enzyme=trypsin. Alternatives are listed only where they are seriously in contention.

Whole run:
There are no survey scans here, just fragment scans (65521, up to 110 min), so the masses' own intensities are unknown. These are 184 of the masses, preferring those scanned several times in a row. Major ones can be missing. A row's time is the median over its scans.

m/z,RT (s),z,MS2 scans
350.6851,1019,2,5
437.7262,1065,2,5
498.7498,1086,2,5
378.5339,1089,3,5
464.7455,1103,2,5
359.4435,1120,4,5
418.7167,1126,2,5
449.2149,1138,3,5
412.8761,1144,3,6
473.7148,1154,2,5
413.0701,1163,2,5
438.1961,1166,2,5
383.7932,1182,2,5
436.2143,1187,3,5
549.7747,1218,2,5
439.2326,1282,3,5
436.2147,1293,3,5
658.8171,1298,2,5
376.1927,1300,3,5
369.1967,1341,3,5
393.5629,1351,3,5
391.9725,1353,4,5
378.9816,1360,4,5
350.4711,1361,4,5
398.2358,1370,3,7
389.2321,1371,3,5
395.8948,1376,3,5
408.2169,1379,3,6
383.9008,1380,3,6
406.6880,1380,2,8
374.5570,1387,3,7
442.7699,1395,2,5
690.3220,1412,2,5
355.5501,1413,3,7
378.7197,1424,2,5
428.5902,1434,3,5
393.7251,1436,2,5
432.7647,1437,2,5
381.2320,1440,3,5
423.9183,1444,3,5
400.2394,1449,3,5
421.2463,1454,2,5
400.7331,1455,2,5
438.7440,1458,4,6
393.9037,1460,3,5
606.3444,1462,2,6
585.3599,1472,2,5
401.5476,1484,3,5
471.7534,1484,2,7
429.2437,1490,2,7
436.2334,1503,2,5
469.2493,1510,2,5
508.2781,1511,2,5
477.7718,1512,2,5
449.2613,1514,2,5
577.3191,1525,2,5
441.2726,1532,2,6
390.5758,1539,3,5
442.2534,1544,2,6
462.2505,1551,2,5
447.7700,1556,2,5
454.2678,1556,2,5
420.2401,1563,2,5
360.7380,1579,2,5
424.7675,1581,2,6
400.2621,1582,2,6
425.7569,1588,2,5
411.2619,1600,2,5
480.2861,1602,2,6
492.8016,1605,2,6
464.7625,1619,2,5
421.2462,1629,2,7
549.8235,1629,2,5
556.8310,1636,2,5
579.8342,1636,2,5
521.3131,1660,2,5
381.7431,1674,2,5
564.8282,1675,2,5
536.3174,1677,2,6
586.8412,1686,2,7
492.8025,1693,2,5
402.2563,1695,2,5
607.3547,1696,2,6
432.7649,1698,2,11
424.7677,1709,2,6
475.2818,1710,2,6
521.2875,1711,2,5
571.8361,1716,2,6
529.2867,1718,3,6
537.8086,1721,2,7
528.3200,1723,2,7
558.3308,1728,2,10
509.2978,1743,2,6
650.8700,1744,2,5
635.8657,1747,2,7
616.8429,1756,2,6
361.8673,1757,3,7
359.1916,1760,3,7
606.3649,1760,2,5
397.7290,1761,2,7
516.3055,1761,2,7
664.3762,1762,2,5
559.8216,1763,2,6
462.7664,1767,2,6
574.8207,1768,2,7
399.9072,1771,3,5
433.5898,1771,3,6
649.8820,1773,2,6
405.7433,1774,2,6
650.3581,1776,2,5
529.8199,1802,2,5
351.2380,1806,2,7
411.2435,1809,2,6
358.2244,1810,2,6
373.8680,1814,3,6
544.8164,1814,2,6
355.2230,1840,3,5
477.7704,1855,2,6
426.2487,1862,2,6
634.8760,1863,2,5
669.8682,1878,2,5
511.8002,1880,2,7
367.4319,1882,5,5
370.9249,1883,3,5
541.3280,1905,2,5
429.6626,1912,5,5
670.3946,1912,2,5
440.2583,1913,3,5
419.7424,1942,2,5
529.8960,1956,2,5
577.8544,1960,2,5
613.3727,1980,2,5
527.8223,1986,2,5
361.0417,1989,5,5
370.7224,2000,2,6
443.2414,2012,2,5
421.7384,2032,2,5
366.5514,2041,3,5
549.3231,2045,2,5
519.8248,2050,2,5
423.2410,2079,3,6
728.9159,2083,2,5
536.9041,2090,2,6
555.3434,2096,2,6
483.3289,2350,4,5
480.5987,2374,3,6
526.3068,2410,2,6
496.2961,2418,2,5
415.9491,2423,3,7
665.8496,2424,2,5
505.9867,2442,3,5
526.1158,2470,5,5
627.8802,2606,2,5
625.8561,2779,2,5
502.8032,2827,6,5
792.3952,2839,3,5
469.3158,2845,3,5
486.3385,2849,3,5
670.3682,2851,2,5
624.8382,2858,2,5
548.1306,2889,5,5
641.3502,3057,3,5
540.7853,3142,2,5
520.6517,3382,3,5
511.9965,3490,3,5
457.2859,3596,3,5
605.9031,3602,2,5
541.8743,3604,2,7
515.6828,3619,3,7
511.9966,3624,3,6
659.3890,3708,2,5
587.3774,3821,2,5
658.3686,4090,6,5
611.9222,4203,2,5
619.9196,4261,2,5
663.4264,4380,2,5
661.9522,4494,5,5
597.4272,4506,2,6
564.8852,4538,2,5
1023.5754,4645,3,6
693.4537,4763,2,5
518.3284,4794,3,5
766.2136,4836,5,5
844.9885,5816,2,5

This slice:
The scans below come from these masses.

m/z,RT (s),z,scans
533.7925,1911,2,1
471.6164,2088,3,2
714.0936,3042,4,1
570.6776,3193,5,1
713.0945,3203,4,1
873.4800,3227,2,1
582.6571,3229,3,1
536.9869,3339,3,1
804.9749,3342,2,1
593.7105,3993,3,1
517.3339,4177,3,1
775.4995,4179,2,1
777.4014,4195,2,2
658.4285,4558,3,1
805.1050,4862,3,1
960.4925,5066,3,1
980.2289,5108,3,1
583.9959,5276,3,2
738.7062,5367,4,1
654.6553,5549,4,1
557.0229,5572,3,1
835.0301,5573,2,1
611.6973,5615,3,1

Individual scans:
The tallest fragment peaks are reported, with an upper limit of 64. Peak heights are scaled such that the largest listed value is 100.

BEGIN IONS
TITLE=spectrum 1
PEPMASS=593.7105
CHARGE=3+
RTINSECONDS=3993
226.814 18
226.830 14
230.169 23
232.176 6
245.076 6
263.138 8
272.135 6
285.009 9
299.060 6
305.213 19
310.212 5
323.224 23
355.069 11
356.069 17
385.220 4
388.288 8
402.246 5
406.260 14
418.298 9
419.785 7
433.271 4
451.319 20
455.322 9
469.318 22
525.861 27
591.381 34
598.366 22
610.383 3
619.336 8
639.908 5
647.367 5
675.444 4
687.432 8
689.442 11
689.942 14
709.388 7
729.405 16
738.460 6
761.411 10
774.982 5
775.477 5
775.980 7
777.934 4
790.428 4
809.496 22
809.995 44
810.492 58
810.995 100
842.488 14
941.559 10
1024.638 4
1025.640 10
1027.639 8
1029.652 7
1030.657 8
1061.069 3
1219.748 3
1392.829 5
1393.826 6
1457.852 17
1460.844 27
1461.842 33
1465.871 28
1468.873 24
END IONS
Candidate: [TMTpro]-TK[TMTpro]VIMPVLNR
Match probability: 99%
Matched peaks: 272.14 -> y2-NH3; 305.21 -> whole tag; 310.21 -> int PVL; 385.22 -> y3-NH3; 402.25 -> y3; 406.26 -> b1; 419.79 -> b2++; 469.32 -> b3++; 525.86 -> b4++; 591.38 -> b5++; 598.37 -> y5; 639.91 -> b6++; 687.43 -> y9++; 689.44 -> b7++; 689.94 -> b7++ iso1; 729.41 -> y6; 842.49 -> y7; 941.56 -> y8

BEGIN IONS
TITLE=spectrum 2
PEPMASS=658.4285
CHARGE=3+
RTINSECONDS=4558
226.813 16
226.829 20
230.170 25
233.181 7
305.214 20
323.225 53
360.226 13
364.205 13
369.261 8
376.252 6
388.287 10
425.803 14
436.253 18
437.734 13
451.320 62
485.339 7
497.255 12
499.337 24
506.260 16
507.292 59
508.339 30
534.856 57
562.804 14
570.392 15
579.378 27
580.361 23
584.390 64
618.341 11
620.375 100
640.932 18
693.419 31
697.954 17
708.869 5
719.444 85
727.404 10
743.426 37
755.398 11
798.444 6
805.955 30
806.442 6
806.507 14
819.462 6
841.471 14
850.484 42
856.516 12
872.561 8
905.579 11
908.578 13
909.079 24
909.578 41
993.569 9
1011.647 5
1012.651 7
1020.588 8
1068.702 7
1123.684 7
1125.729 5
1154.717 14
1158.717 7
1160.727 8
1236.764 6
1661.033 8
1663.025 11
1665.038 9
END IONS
Candidate: [TMTpro]-K[TMTpro]IFAVINAGK[TMTpro]
Match probability: 99%
Matched peaks: 305.21 -> whole tag; 369.26 -> b1++; 425.80 -> b2++; 451.32 -> y1; 499.34 -> b3++; 508.34 -> y2; 534.86 -> b4++; 579.38 -> y3; 584.39 -> b5++; 640.93 -> b6++; 693.42 -> y4; 697.95 -> b7++; 806.51 -> y5; 905.58 -> y6; 1068.70 -> b4; 1123.68 -> y8; 1236.76 -> y9

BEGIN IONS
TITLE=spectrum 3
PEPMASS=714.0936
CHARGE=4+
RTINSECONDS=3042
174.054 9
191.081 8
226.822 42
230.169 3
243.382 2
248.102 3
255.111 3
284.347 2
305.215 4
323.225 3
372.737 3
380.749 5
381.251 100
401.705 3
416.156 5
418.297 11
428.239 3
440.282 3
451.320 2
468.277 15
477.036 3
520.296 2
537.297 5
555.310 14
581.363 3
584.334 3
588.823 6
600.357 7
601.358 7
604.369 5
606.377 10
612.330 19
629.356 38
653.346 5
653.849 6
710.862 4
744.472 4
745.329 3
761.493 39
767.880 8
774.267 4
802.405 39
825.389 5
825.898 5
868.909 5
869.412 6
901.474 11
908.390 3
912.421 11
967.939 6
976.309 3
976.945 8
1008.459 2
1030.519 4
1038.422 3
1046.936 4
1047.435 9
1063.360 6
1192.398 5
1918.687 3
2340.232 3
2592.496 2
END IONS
Candidate: [TMTpro]-YSGW[Trp->Kynurenin]VESSDNDEHYDPGK[TMTpro]R
Match probability: 90%
Matched peaks: 248.10 -> int GW[Trp->Kynurenin]; 305.22 -> whole tag; 372.74 -> y4-NH3++; 381.25 -> y4++; 416.16 -> int HYD; 440.28 -> a1; 468.28 -> b1; 520.30 -> y6++; 537.30 -> b2-H2O; 555.31 -> b2; 584.33 -> a3; 588.82 -> y7++; 612.33 -> b3; 653.35 -> y8++; 653.85 -> y8++ iso1; 710.86 -> y9++; 744.47 -> y4-NH3; 761.49 -> y4; 767.88 -> y10++; 802.41 -> b4; 825.39 -> y11++; 825.90 -> y11++ iso1; 868.91 -> y12++; 869.41 -> y12++ iso1; 901.47 -> b5; 912.42 -> y13++; 967.94 -> y14-H2O++; 976.95 -> y14++; 1030.52 -> b6; 1038.42 -> b15-NH3++; 1046.94 -> b15++; 1047.44 -> b15++ iso1

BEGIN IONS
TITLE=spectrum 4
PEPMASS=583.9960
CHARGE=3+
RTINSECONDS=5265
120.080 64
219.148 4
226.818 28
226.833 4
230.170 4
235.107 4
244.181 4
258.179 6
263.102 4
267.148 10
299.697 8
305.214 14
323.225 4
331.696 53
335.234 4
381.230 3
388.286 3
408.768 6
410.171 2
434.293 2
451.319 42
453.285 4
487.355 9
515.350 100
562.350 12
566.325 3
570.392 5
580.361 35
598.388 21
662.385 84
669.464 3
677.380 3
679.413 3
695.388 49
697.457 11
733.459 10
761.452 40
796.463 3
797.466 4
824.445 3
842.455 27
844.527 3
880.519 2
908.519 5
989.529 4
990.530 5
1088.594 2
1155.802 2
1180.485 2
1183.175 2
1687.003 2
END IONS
Candidate: [TMTpro]-PLM[Oxidation]VFFDEK[TMTpro]
Match probability: 99%
Matched peaks: 120.08 -> immonium F; 235.11 -> int FD-CO; 263.10 -> int FD; 305.21 -> whole tag; 410.17 -> int FFD; 434.29 -> y1-NH3; 451.32 -> y1; 487.36 -> a2; 515.35 -> b2; 562.35 -> y2-H2O; 580.36 -> y2; 598.39 -> b3-CH4SO; 662.39 -> b3; 677.38 -> y3-H2O; 695.39 -> y3; 697.46 -> b4-CH4SO; 733.46 -> a4; 761.45 -> b4; 824.45 -> y4-H2O; 842.46 -> y4; 844.53 -> b5-CH4SO; 908.52 -> b5; 989.53 -> y5; 990.53 -> y5 iso1; 1088.59 -> y6

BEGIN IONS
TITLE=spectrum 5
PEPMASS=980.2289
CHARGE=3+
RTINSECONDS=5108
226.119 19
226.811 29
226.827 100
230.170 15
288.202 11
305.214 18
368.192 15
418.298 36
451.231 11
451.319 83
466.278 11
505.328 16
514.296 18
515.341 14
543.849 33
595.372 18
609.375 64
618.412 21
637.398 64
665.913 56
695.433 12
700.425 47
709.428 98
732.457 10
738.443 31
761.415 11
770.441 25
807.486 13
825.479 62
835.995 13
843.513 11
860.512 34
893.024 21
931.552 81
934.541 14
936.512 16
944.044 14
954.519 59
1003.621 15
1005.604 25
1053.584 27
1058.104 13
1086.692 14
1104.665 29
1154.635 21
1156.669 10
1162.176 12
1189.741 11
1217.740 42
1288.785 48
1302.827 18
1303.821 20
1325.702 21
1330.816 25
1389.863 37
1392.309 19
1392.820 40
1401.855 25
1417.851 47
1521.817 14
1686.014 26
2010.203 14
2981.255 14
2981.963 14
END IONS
Candidate: [TMTpro]-RVVVTGLGMLSPVGNTVESTWK[TMTpro]
Match probability: 99%
Matched peaks: 305.21 -> whole tag; 368.19 -> int PVGN; 451.32 -> y1; 515.34 -> b7++; 543.85 -> b8++; 609.38 -> b9++; 637.40 -> y2; 665.91 -> b10++; 700.43 -> b11-H2O++; 709.43 -> b11++; 738.44 -> y3; 761.42 -> y11++; 807.49 -> b13++; 825.48 -> y4; 836.00 -> b14++; 893.02 -> b15++; 934.54 -> b16-H2O++; 936.51 -> y5-H2O; 954.52 -> y5; 1053.58 -> y6; 1086.69 -> b8; 1154.64 -> y7; 1189.74 -> a9; 1217.74 -> b9; 1302.83 -> a10; 1303.82 -> a10 iso1; 1325.70 -> y9; 1330.82 -> b10; 1389.86 -> a11; 1417.85 -> b11; 1521.82 -> y11
Further peaks fit a co-eluting peptide: [TMTpro]-ISIGGQAPQVGNLIALTGK[TMTpro]PELR, charge 3, m/z 980.92; its peaks: 288.20 -> y2; 505.33 -> b2; 514.30 -> y4; 618.41 -> b3; 732.46 -> b5; 860.51 -> b6; 931.55 -> b7; 1003.62 -> y6; 1104.67 -> y7; 1156.67 -> b9; 1288.79 -> y9; 1686.01 -> y13; 2010.20 -> y16

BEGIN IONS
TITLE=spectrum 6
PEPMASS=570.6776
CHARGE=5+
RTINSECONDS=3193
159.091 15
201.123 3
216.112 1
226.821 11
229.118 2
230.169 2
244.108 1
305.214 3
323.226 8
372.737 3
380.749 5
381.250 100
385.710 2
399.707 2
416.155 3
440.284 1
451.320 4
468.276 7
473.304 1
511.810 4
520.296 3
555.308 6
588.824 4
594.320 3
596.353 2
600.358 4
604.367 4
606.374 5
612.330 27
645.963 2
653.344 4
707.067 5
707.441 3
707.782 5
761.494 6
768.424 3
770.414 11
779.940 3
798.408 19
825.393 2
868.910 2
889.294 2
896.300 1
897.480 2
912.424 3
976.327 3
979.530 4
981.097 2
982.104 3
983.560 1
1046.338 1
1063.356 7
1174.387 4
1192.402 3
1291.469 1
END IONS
Relative to scan 3, the neutral mass is about 3.99 Da lighter. Shared peaks include that scan's y4, y4++, y6++, y7++, y8++, y11++, y12++ and y13++. Moved by the same mass: scan 3's b4 to 798.41, b5 to 897.48.
Candidate: [TMTpro]-YSGWVESSDNDEHYDPGK[TMTpro]R
Match probability: 99%
Matched peaks: 159.09 -> immonium W; 201.12 -> int VE-CO; 216.11 -> int GW-CO; 229.12 -> int VE; 244.11 -> int GW; 305.21 -> whole tag; 372.74 -> y4-NH3++; 381.25 -> y4++; 416.16 -> int HYD; 440.28 -> a1; 468.28 -> b1; 520.30 -> y6++; 555.31 -> b2; 588.82 -> y7++; 594.32 -> b3-H2O; 612.33 -> b3; 653.34 -> y8++; 761.49 -> y4; 770.41 -> a4; 798.41 -> b4; 825.39 -> y11++; 868.91 -> y12++; 897.48 -> b5; 912.42 -> y13++

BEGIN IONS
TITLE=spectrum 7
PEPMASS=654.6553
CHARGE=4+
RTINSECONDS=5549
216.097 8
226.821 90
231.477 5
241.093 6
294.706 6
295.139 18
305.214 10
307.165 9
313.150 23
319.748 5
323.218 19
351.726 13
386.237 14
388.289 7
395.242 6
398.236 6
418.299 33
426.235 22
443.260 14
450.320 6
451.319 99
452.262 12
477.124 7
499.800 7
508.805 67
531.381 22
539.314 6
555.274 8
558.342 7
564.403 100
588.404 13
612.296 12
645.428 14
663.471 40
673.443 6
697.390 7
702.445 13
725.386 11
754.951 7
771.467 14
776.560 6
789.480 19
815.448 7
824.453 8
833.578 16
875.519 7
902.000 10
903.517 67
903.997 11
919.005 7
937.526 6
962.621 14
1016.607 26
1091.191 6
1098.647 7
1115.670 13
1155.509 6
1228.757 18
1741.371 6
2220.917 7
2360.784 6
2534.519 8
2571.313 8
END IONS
Candidate: [TMTpro]-ILGGGSNLVLPSQIEGLVLK[TMTpro]
Match probability: 99%
Matched peaks: 216.10 -> int SQ; 295.14 -> int PSQ-H2O; 305.21 -> whole tag; 313.15 -> int PSQ; 418.30 -> b1; 426.24 -> int LPSQ; 451.32 -> y1; 531.38 -> b2; 555.27 -> int PSQIE; 564.40 -> y2; 588.40 -> b3; 612.30 -> int PSQIEG; 645.43 -> b4; 663.47 -> y3; 702.45 -> b5; 771.47 -> b6-H2O; 776.56 -> y4; 789.48 -> b6; 833.58 -> y5; 903.52 -> b7; 962.62 -> y6; 1016.61 -> b8; 1098.65 -> b9-NH3; 1115.67 -> b9; 1228.76 -> b10

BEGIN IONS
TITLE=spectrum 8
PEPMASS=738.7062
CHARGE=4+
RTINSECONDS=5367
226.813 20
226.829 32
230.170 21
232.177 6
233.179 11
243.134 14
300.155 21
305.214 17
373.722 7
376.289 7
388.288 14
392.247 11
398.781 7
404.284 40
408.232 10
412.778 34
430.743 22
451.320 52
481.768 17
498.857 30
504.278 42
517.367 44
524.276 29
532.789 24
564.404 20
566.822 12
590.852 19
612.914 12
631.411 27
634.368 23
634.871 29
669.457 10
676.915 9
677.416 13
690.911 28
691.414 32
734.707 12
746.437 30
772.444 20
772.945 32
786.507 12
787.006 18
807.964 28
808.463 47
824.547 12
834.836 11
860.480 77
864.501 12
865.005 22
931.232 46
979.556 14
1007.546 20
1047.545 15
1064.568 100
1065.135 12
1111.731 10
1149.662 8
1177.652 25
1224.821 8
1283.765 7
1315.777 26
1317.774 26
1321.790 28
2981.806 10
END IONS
Candidate: [TMTpro]-SK[TMTpro]PMQSLYALLDK[TMTpro]IK[TMTpro]
Match probability: 99%
Matched peaks: 305.21 -> whole tag; 392.25 -> b1; 412.78 -> b2++; 451.32 -> y1; 498.86 -> y3++; 564.40 -> y2; 590.85 -> b5++; 612.91 -> y5++; 634.37 -> b6++; 634.87 -> b6++ iso1; 669.46 -> y6++; 690.91 -> b7++; 691.41 -> b7++ iso1; 772.44 -> b8++; 772.95 -> b8++ iso1; 786.51 -> y8++; 787.01 -> y8++ iso1; 807.96 -> b9++; 808.46 -> b9++ iso1; 824.55 -> b2; 864.50 -> b10++; 865.01 -> b10++ iso1; 1111.73 -> y4; 1224.82 -> y5

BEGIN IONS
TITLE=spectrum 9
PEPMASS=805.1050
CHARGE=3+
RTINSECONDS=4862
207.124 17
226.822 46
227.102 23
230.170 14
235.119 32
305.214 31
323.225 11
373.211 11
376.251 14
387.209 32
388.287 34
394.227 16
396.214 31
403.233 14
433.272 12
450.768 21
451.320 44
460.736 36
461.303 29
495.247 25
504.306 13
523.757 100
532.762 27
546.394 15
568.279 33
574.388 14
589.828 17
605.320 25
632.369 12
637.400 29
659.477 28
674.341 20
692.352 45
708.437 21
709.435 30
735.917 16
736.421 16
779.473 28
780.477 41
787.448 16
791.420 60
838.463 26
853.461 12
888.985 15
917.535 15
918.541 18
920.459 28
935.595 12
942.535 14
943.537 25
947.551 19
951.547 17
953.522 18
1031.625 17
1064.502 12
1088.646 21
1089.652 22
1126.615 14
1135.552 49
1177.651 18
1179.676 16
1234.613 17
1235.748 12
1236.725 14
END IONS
Candidate: [TMTpro]-QGDSVESGAVLIK[TMTpro]FEEP
Match probability: 99%
Matched peaks: 227.10 -> y2-H2O; 305.21 -> whole tag; 433.27 -> b1; 605.32 -> b3; 659.48 -> int LIK[TMTpro]; 674.34 -> b4-H2O; 692.35 -> b4; 791.42 -> b5; 838.46 -> int K[TMTpro]FEE; 920.46 -> b6; 953.52 -> y5; 1135.55 -> b9; 1234.61 -> b10
Further peaks fit a co-eluting peptide: [TMTpro]-AQQATLLGFPHYAAWK[TMTpro], charge 3, m/z 804.12; its peaks: 451.32 -> y1; 504.31 -> b2; 632.37 -> b3; 637.40 -> y2; 708.44 -> y3; 779.47 -> y4; 917.54 -> b6; 942.54 -> y5

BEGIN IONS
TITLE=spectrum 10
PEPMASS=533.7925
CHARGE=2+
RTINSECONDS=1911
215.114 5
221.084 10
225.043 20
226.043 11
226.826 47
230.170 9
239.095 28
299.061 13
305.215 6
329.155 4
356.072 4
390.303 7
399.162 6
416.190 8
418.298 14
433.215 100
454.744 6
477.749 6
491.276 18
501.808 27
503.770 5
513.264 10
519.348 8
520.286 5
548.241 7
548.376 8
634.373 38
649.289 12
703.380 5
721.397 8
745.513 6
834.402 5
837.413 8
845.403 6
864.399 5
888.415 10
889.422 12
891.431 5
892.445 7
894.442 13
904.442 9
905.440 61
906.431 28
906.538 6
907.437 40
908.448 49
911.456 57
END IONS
Candidate: [TMTpro]-LTDSNGR
Match probability: 70%
Other possibilities: another sequence or form (30%)
Matched peaks: 215.11 -> y2-NH3; 305.22 -> whole tag; 329.16 -> y3-NH3; 390.30 -> a1; 416.19 -> y4-NH3; 418.30 -> b1; 433.22 -> y4; 519.35 -> b2; 548.24 -> y5; 634.37 -> b3; 649.29 -> y6

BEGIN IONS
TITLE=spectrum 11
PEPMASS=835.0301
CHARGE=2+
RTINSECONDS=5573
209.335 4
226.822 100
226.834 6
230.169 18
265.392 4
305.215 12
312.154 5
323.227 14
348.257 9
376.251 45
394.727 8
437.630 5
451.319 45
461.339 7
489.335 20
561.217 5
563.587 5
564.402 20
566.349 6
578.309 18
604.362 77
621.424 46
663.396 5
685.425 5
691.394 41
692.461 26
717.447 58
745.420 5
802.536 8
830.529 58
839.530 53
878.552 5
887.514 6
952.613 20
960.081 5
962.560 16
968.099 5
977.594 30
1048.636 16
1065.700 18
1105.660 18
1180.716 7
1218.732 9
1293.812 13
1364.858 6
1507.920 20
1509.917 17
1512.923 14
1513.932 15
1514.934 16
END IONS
Candidate: [TMTpro]-AIDLIFAGLK[TMTpro]
Match probability: 99%
Matched peaks: 305.22 -> whole tag; 348.26 -> a1; 376.25 -> b1; 451.32 -> y1; 461.34 -> a2; 489.34 -> b2; 564.40 -> y2; 604.36 -> b3; 621.42 -> y3; 692.46 -> y4; 717.45 -> b4; 802.54 -> a5; 830.53 -> b5; 839.53 -> y5; 952.61 -> y6; 977.59 -> b6; 1048.64 -> b7; 1065.70 -> y7; 1105.66 -> b8; 1180.72 -> y8; 1218.73 -> b9; 1293.81 -> y9

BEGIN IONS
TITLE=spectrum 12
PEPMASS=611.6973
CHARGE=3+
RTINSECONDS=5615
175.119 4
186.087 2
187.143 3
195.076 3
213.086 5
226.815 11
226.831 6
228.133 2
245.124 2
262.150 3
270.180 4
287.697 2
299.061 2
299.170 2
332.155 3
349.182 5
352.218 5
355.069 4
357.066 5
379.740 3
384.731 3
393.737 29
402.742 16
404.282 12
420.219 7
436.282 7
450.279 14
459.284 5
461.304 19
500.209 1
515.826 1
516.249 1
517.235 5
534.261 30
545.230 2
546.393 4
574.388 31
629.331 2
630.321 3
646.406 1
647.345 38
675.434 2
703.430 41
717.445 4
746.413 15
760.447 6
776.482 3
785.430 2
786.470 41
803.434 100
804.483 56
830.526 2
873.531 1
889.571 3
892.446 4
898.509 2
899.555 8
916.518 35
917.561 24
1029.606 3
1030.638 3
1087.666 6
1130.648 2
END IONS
Candidate: [TMTpro]-VGLETLLGVLNASSR
Match probability: 99%
Matched peaks: 175.12 -> y1; 186.09 -> int NA; 228.13 -> int LN; 245.12 -> y2-NH3; 262.15 -> y2; 270.18 -> int LGV; 299.17 -> int LNA; 332.16 -> y3-NH3; 349.18 -> y3; 404.28 -> b1; 420.22 -> y4; 461.30 -> b2; 516.25 -> y5-H2O; 517.24 -> y5-NH3; 534.26 -> y5; 546.39 -> a3; 574.39 -> b3; 629.33 -> y6-H2O; 630.32 -> y6-NH3; 647.35 -> y6; 675.43 -> a4; 703.43 -> b4; 746.41 -> y7; 776.48 -> a5; 785.43 -> y8-H2O; 786.47 -> b5-H2O; 803.43 -> y8; 804.48 -> b5; 889.57 -> a6; 898.51 -> y9-H2O; 899.56 -> b6-H2O; 916.52 -> y9; 917.56 -> b6; 1029.61 -> y10; 1030.64 -> b7; 1087.67 -> b8; 1130.65 -> y11

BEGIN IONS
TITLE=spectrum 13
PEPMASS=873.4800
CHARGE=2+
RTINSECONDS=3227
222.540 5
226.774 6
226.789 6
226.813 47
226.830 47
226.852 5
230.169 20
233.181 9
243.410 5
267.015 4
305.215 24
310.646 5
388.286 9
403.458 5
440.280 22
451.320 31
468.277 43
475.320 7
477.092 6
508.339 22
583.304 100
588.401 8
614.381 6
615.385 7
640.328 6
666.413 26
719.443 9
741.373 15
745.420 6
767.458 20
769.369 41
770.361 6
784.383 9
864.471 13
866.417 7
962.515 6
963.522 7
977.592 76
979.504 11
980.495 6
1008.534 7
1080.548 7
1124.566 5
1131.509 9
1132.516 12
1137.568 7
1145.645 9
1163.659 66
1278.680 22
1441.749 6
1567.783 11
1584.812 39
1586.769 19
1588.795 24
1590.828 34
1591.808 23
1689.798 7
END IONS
Candidate: [TMTpro]-YN[Deamidated]GEPLTGTGK[TMTpro]
Match probability: 99%
Matched peaks: 305.22 -> whole tag; 440.28 -> a1; 451.32 -> y1; 468.28 -> b1; 508.34 -> y2; 583.30 -> b2; 640.33 -> b3; 666.41 -> y4; 741.37 -> a4; 767.46 -> y5; 769.37 -> b4; 864.47 -> prec-H2O++; 866.42 -> b5; 977.59 -> y7; 979.50 -> b6; 1080.55 -> b7; 1137.57 -> b8; 1145.65 -> y9-H2O; 1163.66 -> y9; 1278.68 -> y10

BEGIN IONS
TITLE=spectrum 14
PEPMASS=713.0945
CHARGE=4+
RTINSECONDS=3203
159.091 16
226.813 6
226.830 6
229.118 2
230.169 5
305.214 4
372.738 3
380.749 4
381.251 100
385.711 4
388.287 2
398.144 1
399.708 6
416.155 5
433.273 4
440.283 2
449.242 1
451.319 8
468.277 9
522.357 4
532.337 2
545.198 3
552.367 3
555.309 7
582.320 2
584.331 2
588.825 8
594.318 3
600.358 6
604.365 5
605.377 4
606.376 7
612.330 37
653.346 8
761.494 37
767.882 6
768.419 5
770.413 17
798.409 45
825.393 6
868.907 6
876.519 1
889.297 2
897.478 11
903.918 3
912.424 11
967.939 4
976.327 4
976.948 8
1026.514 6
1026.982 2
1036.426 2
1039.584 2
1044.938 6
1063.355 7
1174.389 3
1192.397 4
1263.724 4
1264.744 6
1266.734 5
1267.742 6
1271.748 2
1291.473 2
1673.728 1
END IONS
Same neutral mass as scan 6, in a different charge state and at about the same time. Shared peaks include that scan's b5, y4, y4++, y7++, y8++, y11++, y12++ and y13++.
Candidate: [TMTpro]-YSGWVESSDNDEHYDPGK[TMTpro]R
Match probability: 99%
Matched peaks: 159.09 -> immonium W; 229.12 -> int VE; 305.21 -> whole tag; 372.74 -> y4-NH3++; 381.25 -> y4++; 416.16 -> int HYD; 440.28 -> a1; 468.28 -> b1; 545.20 -> int DEHY; 555.31 -> b2; 584.33 -> a3; 588.83 -> y7++; 594.32 -> b3-H2O; 612.33 -> b3; 653.35 -> y8++; 761.49 -> y4; 767.88 -> y10++; 770.41 -> a4; 798.41 -> b4; 825.39 -> y11++; 868.91 -> y12++; 876.52 -> y5; 897.48 -> b5; 903.92 -> y13-NH3++; 912.42 -> y13++; 967.94 -> y14-H2O++; 976.95 -> y14++; 1026.51 -> b6; 1036.43 -> b15-NH3++; 1039.58 -> y6; 1044.94 -> b15++; 1673.73 -> b12

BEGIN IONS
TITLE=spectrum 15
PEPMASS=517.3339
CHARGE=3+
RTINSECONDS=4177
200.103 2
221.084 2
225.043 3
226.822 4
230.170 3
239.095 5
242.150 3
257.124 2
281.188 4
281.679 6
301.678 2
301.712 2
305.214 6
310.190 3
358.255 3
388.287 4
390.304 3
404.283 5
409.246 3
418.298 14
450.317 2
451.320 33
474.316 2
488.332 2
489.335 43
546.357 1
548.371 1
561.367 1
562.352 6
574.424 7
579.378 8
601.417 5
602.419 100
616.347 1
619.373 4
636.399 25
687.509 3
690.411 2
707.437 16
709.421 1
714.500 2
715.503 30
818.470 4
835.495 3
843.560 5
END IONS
Candidate: [TMTpro]-LALIQAGQK[TMTpro]
Match probability: 99%
Matched peaks: 200.10 -> int QA; 242.15 -> int IQ; 257.12 -> int QAG; 281.68 -> y2-NH3++; 305.21 -> whole tag; 310.19 -> y3-NH3++; 390.30 -> a1; 418.30 -> b1; 451.32 -> y1; 489.34 -> b2; 561.37 -> y2-H2O; 562.35 -> y2-NH3; 574.42 -> a3; 579.38 -> y2; 602.42 -> b3; 619.37 -> y3-NH3; 636.40 -> y3; 687.51 -> a4; 690.41 -> y4-NH3; 707.44 -> y4; 715.50 -> b4; 818.47 -> y5-NH3; 835.50 -> y5; 843.56 -> b5

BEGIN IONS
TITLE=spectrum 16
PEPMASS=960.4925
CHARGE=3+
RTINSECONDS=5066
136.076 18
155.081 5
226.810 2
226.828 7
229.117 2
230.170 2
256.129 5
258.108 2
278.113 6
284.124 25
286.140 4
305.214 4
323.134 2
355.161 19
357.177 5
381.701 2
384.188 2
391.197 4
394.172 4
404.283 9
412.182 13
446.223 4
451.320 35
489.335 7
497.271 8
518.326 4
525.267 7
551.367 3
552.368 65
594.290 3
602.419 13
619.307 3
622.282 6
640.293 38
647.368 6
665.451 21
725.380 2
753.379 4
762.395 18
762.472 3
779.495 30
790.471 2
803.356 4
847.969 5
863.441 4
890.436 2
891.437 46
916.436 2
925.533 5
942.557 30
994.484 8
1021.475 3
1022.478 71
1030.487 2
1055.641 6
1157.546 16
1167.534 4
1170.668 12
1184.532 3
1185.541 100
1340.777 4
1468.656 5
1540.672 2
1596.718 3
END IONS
Candidate: [TMTpro]-VNEDEMYPGEAGIDIYNLTK[TMTpro]
Match probability: 99%
Matched peaks: 136.08 -> immonium Y; 155.08 -> int PG; 229.12 -> int ID; 258.11 -> int GEA; 278.11 -> int YN; 284.12 -> int PGE; 286.14 -> int GID; 305.21 -> whole tag; 355.16 -> int PGEA; 357.18 -> int AGID; 391.20 -> int IYN; 404.28 -> b1; 412.18 -> int PGEAG; 451.32 -> y1; 518.33 -> b2; 525.27 -> int PGEAGI; 552.37 -> y2; 647.37 -> b3; 665.45 -> y3; 762.40 -> b4; 762.47 -> y4-NH3; 779.50 -> y4; 847.97 -> y13++; 863.44 -> a5; 891.44 -> b5; 925.53 -> y5-NH3; 942.56 -> y5; 994.48 -> a6; 1022.48 -> b6; 1055.64 -> y6; 1157.55 -> a7; 1167.53 -> b7-H2O; 1170.67 -> y7; 1185.54 -> b7; 1340.78 -> y9; 1468.66 -> b10; 1596.72 -> b12

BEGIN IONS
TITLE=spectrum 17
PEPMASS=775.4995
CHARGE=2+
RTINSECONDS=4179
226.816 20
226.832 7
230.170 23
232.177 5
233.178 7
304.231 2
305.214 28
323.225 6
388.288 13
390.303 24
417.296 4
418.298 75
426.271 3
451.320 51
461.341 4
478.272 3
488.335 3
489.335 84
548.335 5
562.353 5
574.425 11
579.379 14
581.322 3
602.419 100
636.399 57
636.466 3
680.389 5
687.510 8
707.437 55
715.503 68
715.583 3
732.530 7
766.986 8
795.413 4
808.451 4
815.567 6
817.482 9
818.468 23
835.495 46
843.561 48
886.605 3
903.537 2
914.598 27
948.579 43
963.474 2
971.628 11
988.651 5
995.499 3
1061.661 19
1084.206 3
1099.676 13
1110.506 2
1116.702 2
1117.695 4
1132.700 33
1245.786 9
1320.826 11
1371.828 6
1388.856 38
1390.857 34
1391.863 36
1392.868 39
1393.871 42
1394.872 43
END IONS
Same neutral mass as scan 15, at another charge and at about the same time. Recurring here: scan 15's b3, b4, b5, y1, y2, y3, y4 and y5.
Candidate: [TMTpro]-LALIQAGQK[TMTpro]
Match probability: 99%
Matched peaks: 305.21 -> whole tag; 390.30 -> a1; 418.30 -> b1; 426.27 -> int ALIQ; 451.32 -> y1; 461.34 -> a2; 489.34 -> b2; 562.35 -> y2-NH3; 574.43 -> a3; 579.38 -> y2; 602.42 -> b3; 636.40 -> y3; 687.51 -> a4; 707.44 -> y4; 715.50 -> b4; 766.99 -> prec-NH3++; 815.57 -> a5; 818.47 -> y5-NH3; 835.50 -> y5; 843.56 -> b5; 886.61 -> a6; 914.60 -> b6; 948.58 -> y6; 971.63 -> b7; 1061.66 -> y7; 1099.68 -> b8; 1132.70 -> y8

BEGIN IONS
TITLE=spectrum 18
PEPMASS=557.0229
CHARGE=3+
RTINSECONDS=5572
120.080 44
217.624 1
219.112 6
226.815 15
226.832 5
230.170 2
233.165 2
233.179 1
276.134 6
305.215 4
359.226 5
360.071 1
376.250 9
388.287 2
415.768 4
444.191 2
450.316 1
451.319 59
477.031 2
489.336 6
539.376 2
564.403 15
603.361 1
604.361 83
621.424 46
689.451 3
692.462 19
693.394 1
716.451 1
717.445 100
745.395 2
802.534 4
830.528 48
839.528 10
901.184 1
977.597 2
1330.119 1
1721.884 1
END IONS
Same neutral mass as scan 11, in a different charge state and at about the same time. Shared peaks include scan 11's b4, b5, b6, y1, y2, y3, y4 and y5.
Candidate: [TMTpro]-AIDLIFAGLK[TMTpro]
Match probability: 99%
Matched peaks: 120.08 -> immonium F; 219.11 -> int FA; 276.13 -> int FAG; 305.22 -> whole tag; 376.25 -> b1; 451.32 -> y1; 489.34 -> b2; 564.40 -> y2; 604.36 -> b3; 621.42 -> y3; 689.45 -> a4; 692.46 -> y4; 717.45 -> b4; 802.53 -> a5; 830.53 -> b5; 839.53 -> y5; 977.60 -> b6

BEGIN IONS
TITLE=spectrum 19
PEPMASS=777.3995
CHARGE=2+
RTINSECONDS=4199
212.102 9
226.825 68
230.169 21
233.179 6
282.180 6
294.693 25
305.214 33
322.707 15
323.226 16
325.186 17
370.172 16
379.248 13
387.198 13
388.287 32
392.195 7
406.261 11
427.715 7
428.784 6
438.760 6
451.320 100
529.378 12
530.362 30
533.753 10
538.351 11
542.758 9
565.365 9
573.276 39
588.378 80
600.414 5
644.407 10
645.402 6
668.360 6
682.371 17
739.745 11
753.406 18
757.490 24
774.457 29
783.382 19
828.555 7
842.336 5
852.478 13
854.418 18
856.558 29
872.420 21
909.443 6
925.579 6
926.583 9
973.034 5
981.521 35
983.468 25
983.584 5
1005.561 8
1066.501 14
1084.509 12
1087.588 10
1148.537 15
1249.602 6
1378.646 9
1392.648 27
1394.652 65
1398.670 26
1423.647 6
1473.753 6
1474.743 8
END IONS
Candidate: [TMTpro]-TFEAVEWPDR
Match probability: 99%
Matched peaks: 305.21 -> whole tag; 370.17 -> y3-NH3; 387.20 -> y3; 392.20 -> y6-H2O++; 406.26 -> b1; 427.72 -> y7-H2O++; 573.28 -> y4; 682.37 -> b3; 753.41 -> b4; 783.38 -> y6-H2O; 852.48 -> b5; 854.42 -> y7-H2O; 872.42 -> y7; 981.52 -> b6; 1148.54 -> y9

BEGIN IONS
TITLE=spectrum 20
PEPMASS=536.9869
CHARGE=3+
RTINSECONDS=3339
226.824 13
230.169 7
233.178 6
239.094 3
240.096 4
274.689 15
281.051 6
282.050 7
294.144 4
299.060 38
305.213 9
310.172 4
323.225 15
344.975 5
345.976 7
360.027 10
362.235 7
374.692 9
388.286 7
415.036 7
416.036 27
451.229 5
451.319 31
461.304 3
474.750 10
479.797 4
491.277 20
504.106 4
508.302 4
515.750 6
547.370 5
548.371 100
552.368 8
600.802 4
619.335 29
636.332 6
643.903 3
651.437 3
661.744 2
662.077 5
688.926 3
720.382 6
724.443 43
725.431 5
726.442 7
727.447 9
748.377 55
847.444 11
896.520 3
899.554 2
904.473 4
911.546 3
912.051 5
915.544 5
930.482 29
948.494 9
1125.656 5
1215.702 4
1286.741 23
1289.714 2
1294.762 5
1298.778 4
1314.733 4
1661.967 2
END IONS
Candidate: [TMTpro]-GEQEVTIPK[TMTpro]
Match probability: 99%
Matched peaks: 274.69 -> y2++; 305.21 -> whole tag; 362.24 -> b1; 451.32 -> y1; 491.28 -> b2; 548.37 -> y2; 619.34 -> b3; 720.38 -> a4; 748.38 -> b4; 847.44 -> b5; 930.48 -> b6-H2O; 948.49 -> b6

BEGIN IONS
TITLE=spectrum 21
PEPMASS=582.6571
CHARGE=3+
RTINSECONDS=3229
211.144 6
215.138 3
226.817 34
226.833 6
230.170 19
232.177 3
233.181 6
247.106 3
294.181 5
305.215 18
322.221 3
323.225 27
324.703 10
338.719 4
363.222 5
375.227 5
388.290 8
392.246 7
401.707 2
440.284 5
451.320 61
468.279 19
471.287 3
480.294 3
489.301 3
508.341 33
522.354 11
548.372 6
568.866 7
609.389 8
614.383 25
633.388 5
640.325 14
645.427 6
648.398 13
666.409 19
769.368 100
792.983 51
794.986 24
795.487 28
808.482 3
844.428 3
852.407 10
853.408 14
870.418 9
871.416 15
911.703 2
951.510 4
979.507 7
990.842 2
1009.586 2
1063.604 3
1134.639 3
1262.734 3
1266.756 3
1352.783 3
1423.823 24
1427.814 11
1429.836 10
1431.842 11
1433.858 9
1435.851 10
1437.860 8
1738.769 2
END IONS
Same neutral mass as scan 13, at another charge and at about the same time. Recurring here: that scan's b1, b3, b4, b6, y1, y2 and y4.
Candidate: [TMTpro]-YN[Deamidated]GEPLTGTGK[TMTpro]
Match probability: 95%
Matched peaks: 305.22 -> whole tag; 324.70 -> y4-H2O++; 375.23 -> y5-H2O++; 440.28 -> a1; 451.32 -> y1; 468.28 -> b1; 480.29 -> y7-H2O++; 489.30 -> y7++; 508.34 -> y2; 609.39 -> y3; 640.33 -> b3; 648.40 -> y4-H2O; 666.41 -> y4; 769.37 -> b4; 951.51 -> a6; 979.51 -> b6

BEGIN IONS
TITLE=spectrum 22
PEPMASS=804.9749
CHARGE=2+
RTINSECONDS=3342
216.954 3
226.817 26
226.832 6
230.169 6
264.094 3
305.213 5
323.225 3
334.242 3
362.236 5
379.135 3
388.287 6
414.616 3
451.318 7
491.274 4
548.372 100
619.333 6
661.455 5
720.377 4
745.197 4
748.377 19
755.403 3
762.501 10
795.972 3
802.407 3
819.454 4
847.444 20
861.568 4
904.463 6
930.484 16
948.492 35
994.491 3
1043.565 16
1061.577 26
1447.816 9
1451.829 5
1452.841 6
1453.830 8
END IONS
The same neutral mass as scan 20, at another charge and at about the same time. The peaks in common include scan 20's b1, b2, b3, b4, b5, b6, y1 and y2.
Candidate: [TMTpro]-GEQEVTIPK[TMTpro]
Match probability: 99%
Matched peaks: 305.21 -> whole tag; 334.24 -> a1; 362.24 -> b1; 451.32 -> y1; 491.27 -> b2; 548.37 -> y2; 619.33 -> b3; 661.46 -> y3; 720.38 -> a4; 748.38 -> b4; 762.50 -> y4; 795.97 -> prec-H2O++; 819.45 -> a5; 847.44 -> b5; 861.57 -> y5; 930.48 -> b6-H2O; 948.49 -> b6; 1043.57 -> b7-H2O; 1061.58 -> b7

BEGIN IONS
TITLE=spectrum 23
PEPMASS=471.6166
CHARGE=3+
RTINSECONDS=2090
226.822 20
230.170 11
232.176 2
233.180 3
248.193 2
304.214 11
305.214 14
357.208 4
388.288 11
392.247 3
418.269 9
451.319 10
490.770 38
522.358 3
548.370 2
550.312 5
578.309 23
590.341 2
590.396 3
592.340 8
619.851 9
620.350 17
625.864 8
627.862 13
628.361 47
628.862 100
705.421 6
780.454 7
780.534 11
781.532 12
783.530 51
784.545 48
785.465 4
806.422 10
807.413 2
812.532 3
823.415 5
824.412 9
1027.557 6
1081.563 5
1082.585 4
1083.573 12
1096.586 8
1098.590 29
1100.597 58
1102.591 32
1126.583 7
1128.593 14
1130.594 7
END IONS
Candidate: [TMTpro]-SGEIDRK[TMTpro]
Match probability: 55%
Other possibilities: another sequence or form (45%)
Matched peaks: 304.21 -> y2++; 305.21 -> whole tag; 392.25 -> b1; 418.27 -> y4++; 451.32 -> y1; 550.31 -> a3; 578.31 -> b3; 590.40 -> y2-NH3; 705.42 -> y3-NH3; 806.42 -> b5

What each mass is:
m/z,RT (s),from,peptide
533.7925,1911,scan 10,[TMTpro]-LTDSNGR (uncertain)
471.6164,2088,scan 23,[TMTpro]-SGEIDRK[TMTpro] (uncertain)
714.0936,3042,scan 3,[TMTpro]-YSGW[Trp->Kynurenin]VESSDNDEHYDPGK[TMTpro]R
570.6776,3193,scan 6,[TMTpro]-YSGWVESSDNDEHYDPGK[TMTpro]R
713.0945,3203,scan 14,[TMTpro]-YSGWVESSDNDEHYDPGK[TMTpro]R
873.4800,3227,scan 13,[TMTpro]-YN[Deamidated]GEPLTGTGK[TMTpro]
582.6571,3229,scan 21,[TMTpro]-YN[Deamidated]GEPLTGTGK[TMTpro]
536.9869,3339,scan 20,[TMTpro]-GEQEVTIPK[TMTpro]
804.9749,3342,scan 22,[TMTpro]-GEQEVTIPK[TMTpro]
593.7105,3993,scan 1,[TMTpro]-TK[TMTpro]VIMPVLNR
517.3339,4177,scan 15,[TMTpro]-LALIQAGQK[TMTpro]
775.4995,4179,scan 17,[TMTpro]-LALIQAGQK[TMTpro]
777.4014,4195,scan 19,[TMTpro]-TFEAVEWPDR
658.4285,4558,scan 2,[TMTpro]-K[TMTpro]IFAVINAGK[TMTpro]
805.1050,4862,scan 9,[TMTpro]-QGDSVESGAVLIK[TMTpro]FEEP
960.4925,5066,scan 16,[TMTpro]-VNEDEMYPGEAGIDIYNLTK[TMTpro]
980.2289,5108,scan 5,[TMTpro]-RVVVTGLGMLSPVGNTVESTWK[TMTpro]
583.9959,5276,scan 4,[TMTpro]-PLM[Oxidation]VFFDEK[TMTpro]
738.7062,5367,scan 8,[TMTpro]-SK[TMTpro]PMQSLYALLDK[TMTpro]IK[TMTpro]
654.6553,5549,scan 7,[TMTpro]-ILGGGSNLVLPSQIEGLVLK[TMTpro]
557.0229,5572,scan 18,[TMTpro]-AIDLIFAGLK[TMTpro]
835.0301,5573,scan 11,[TMTpro]-AIDLIFAGLK[TMTpro]
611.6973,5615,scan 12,[TMTpro]-VGLETLLGVLNASSR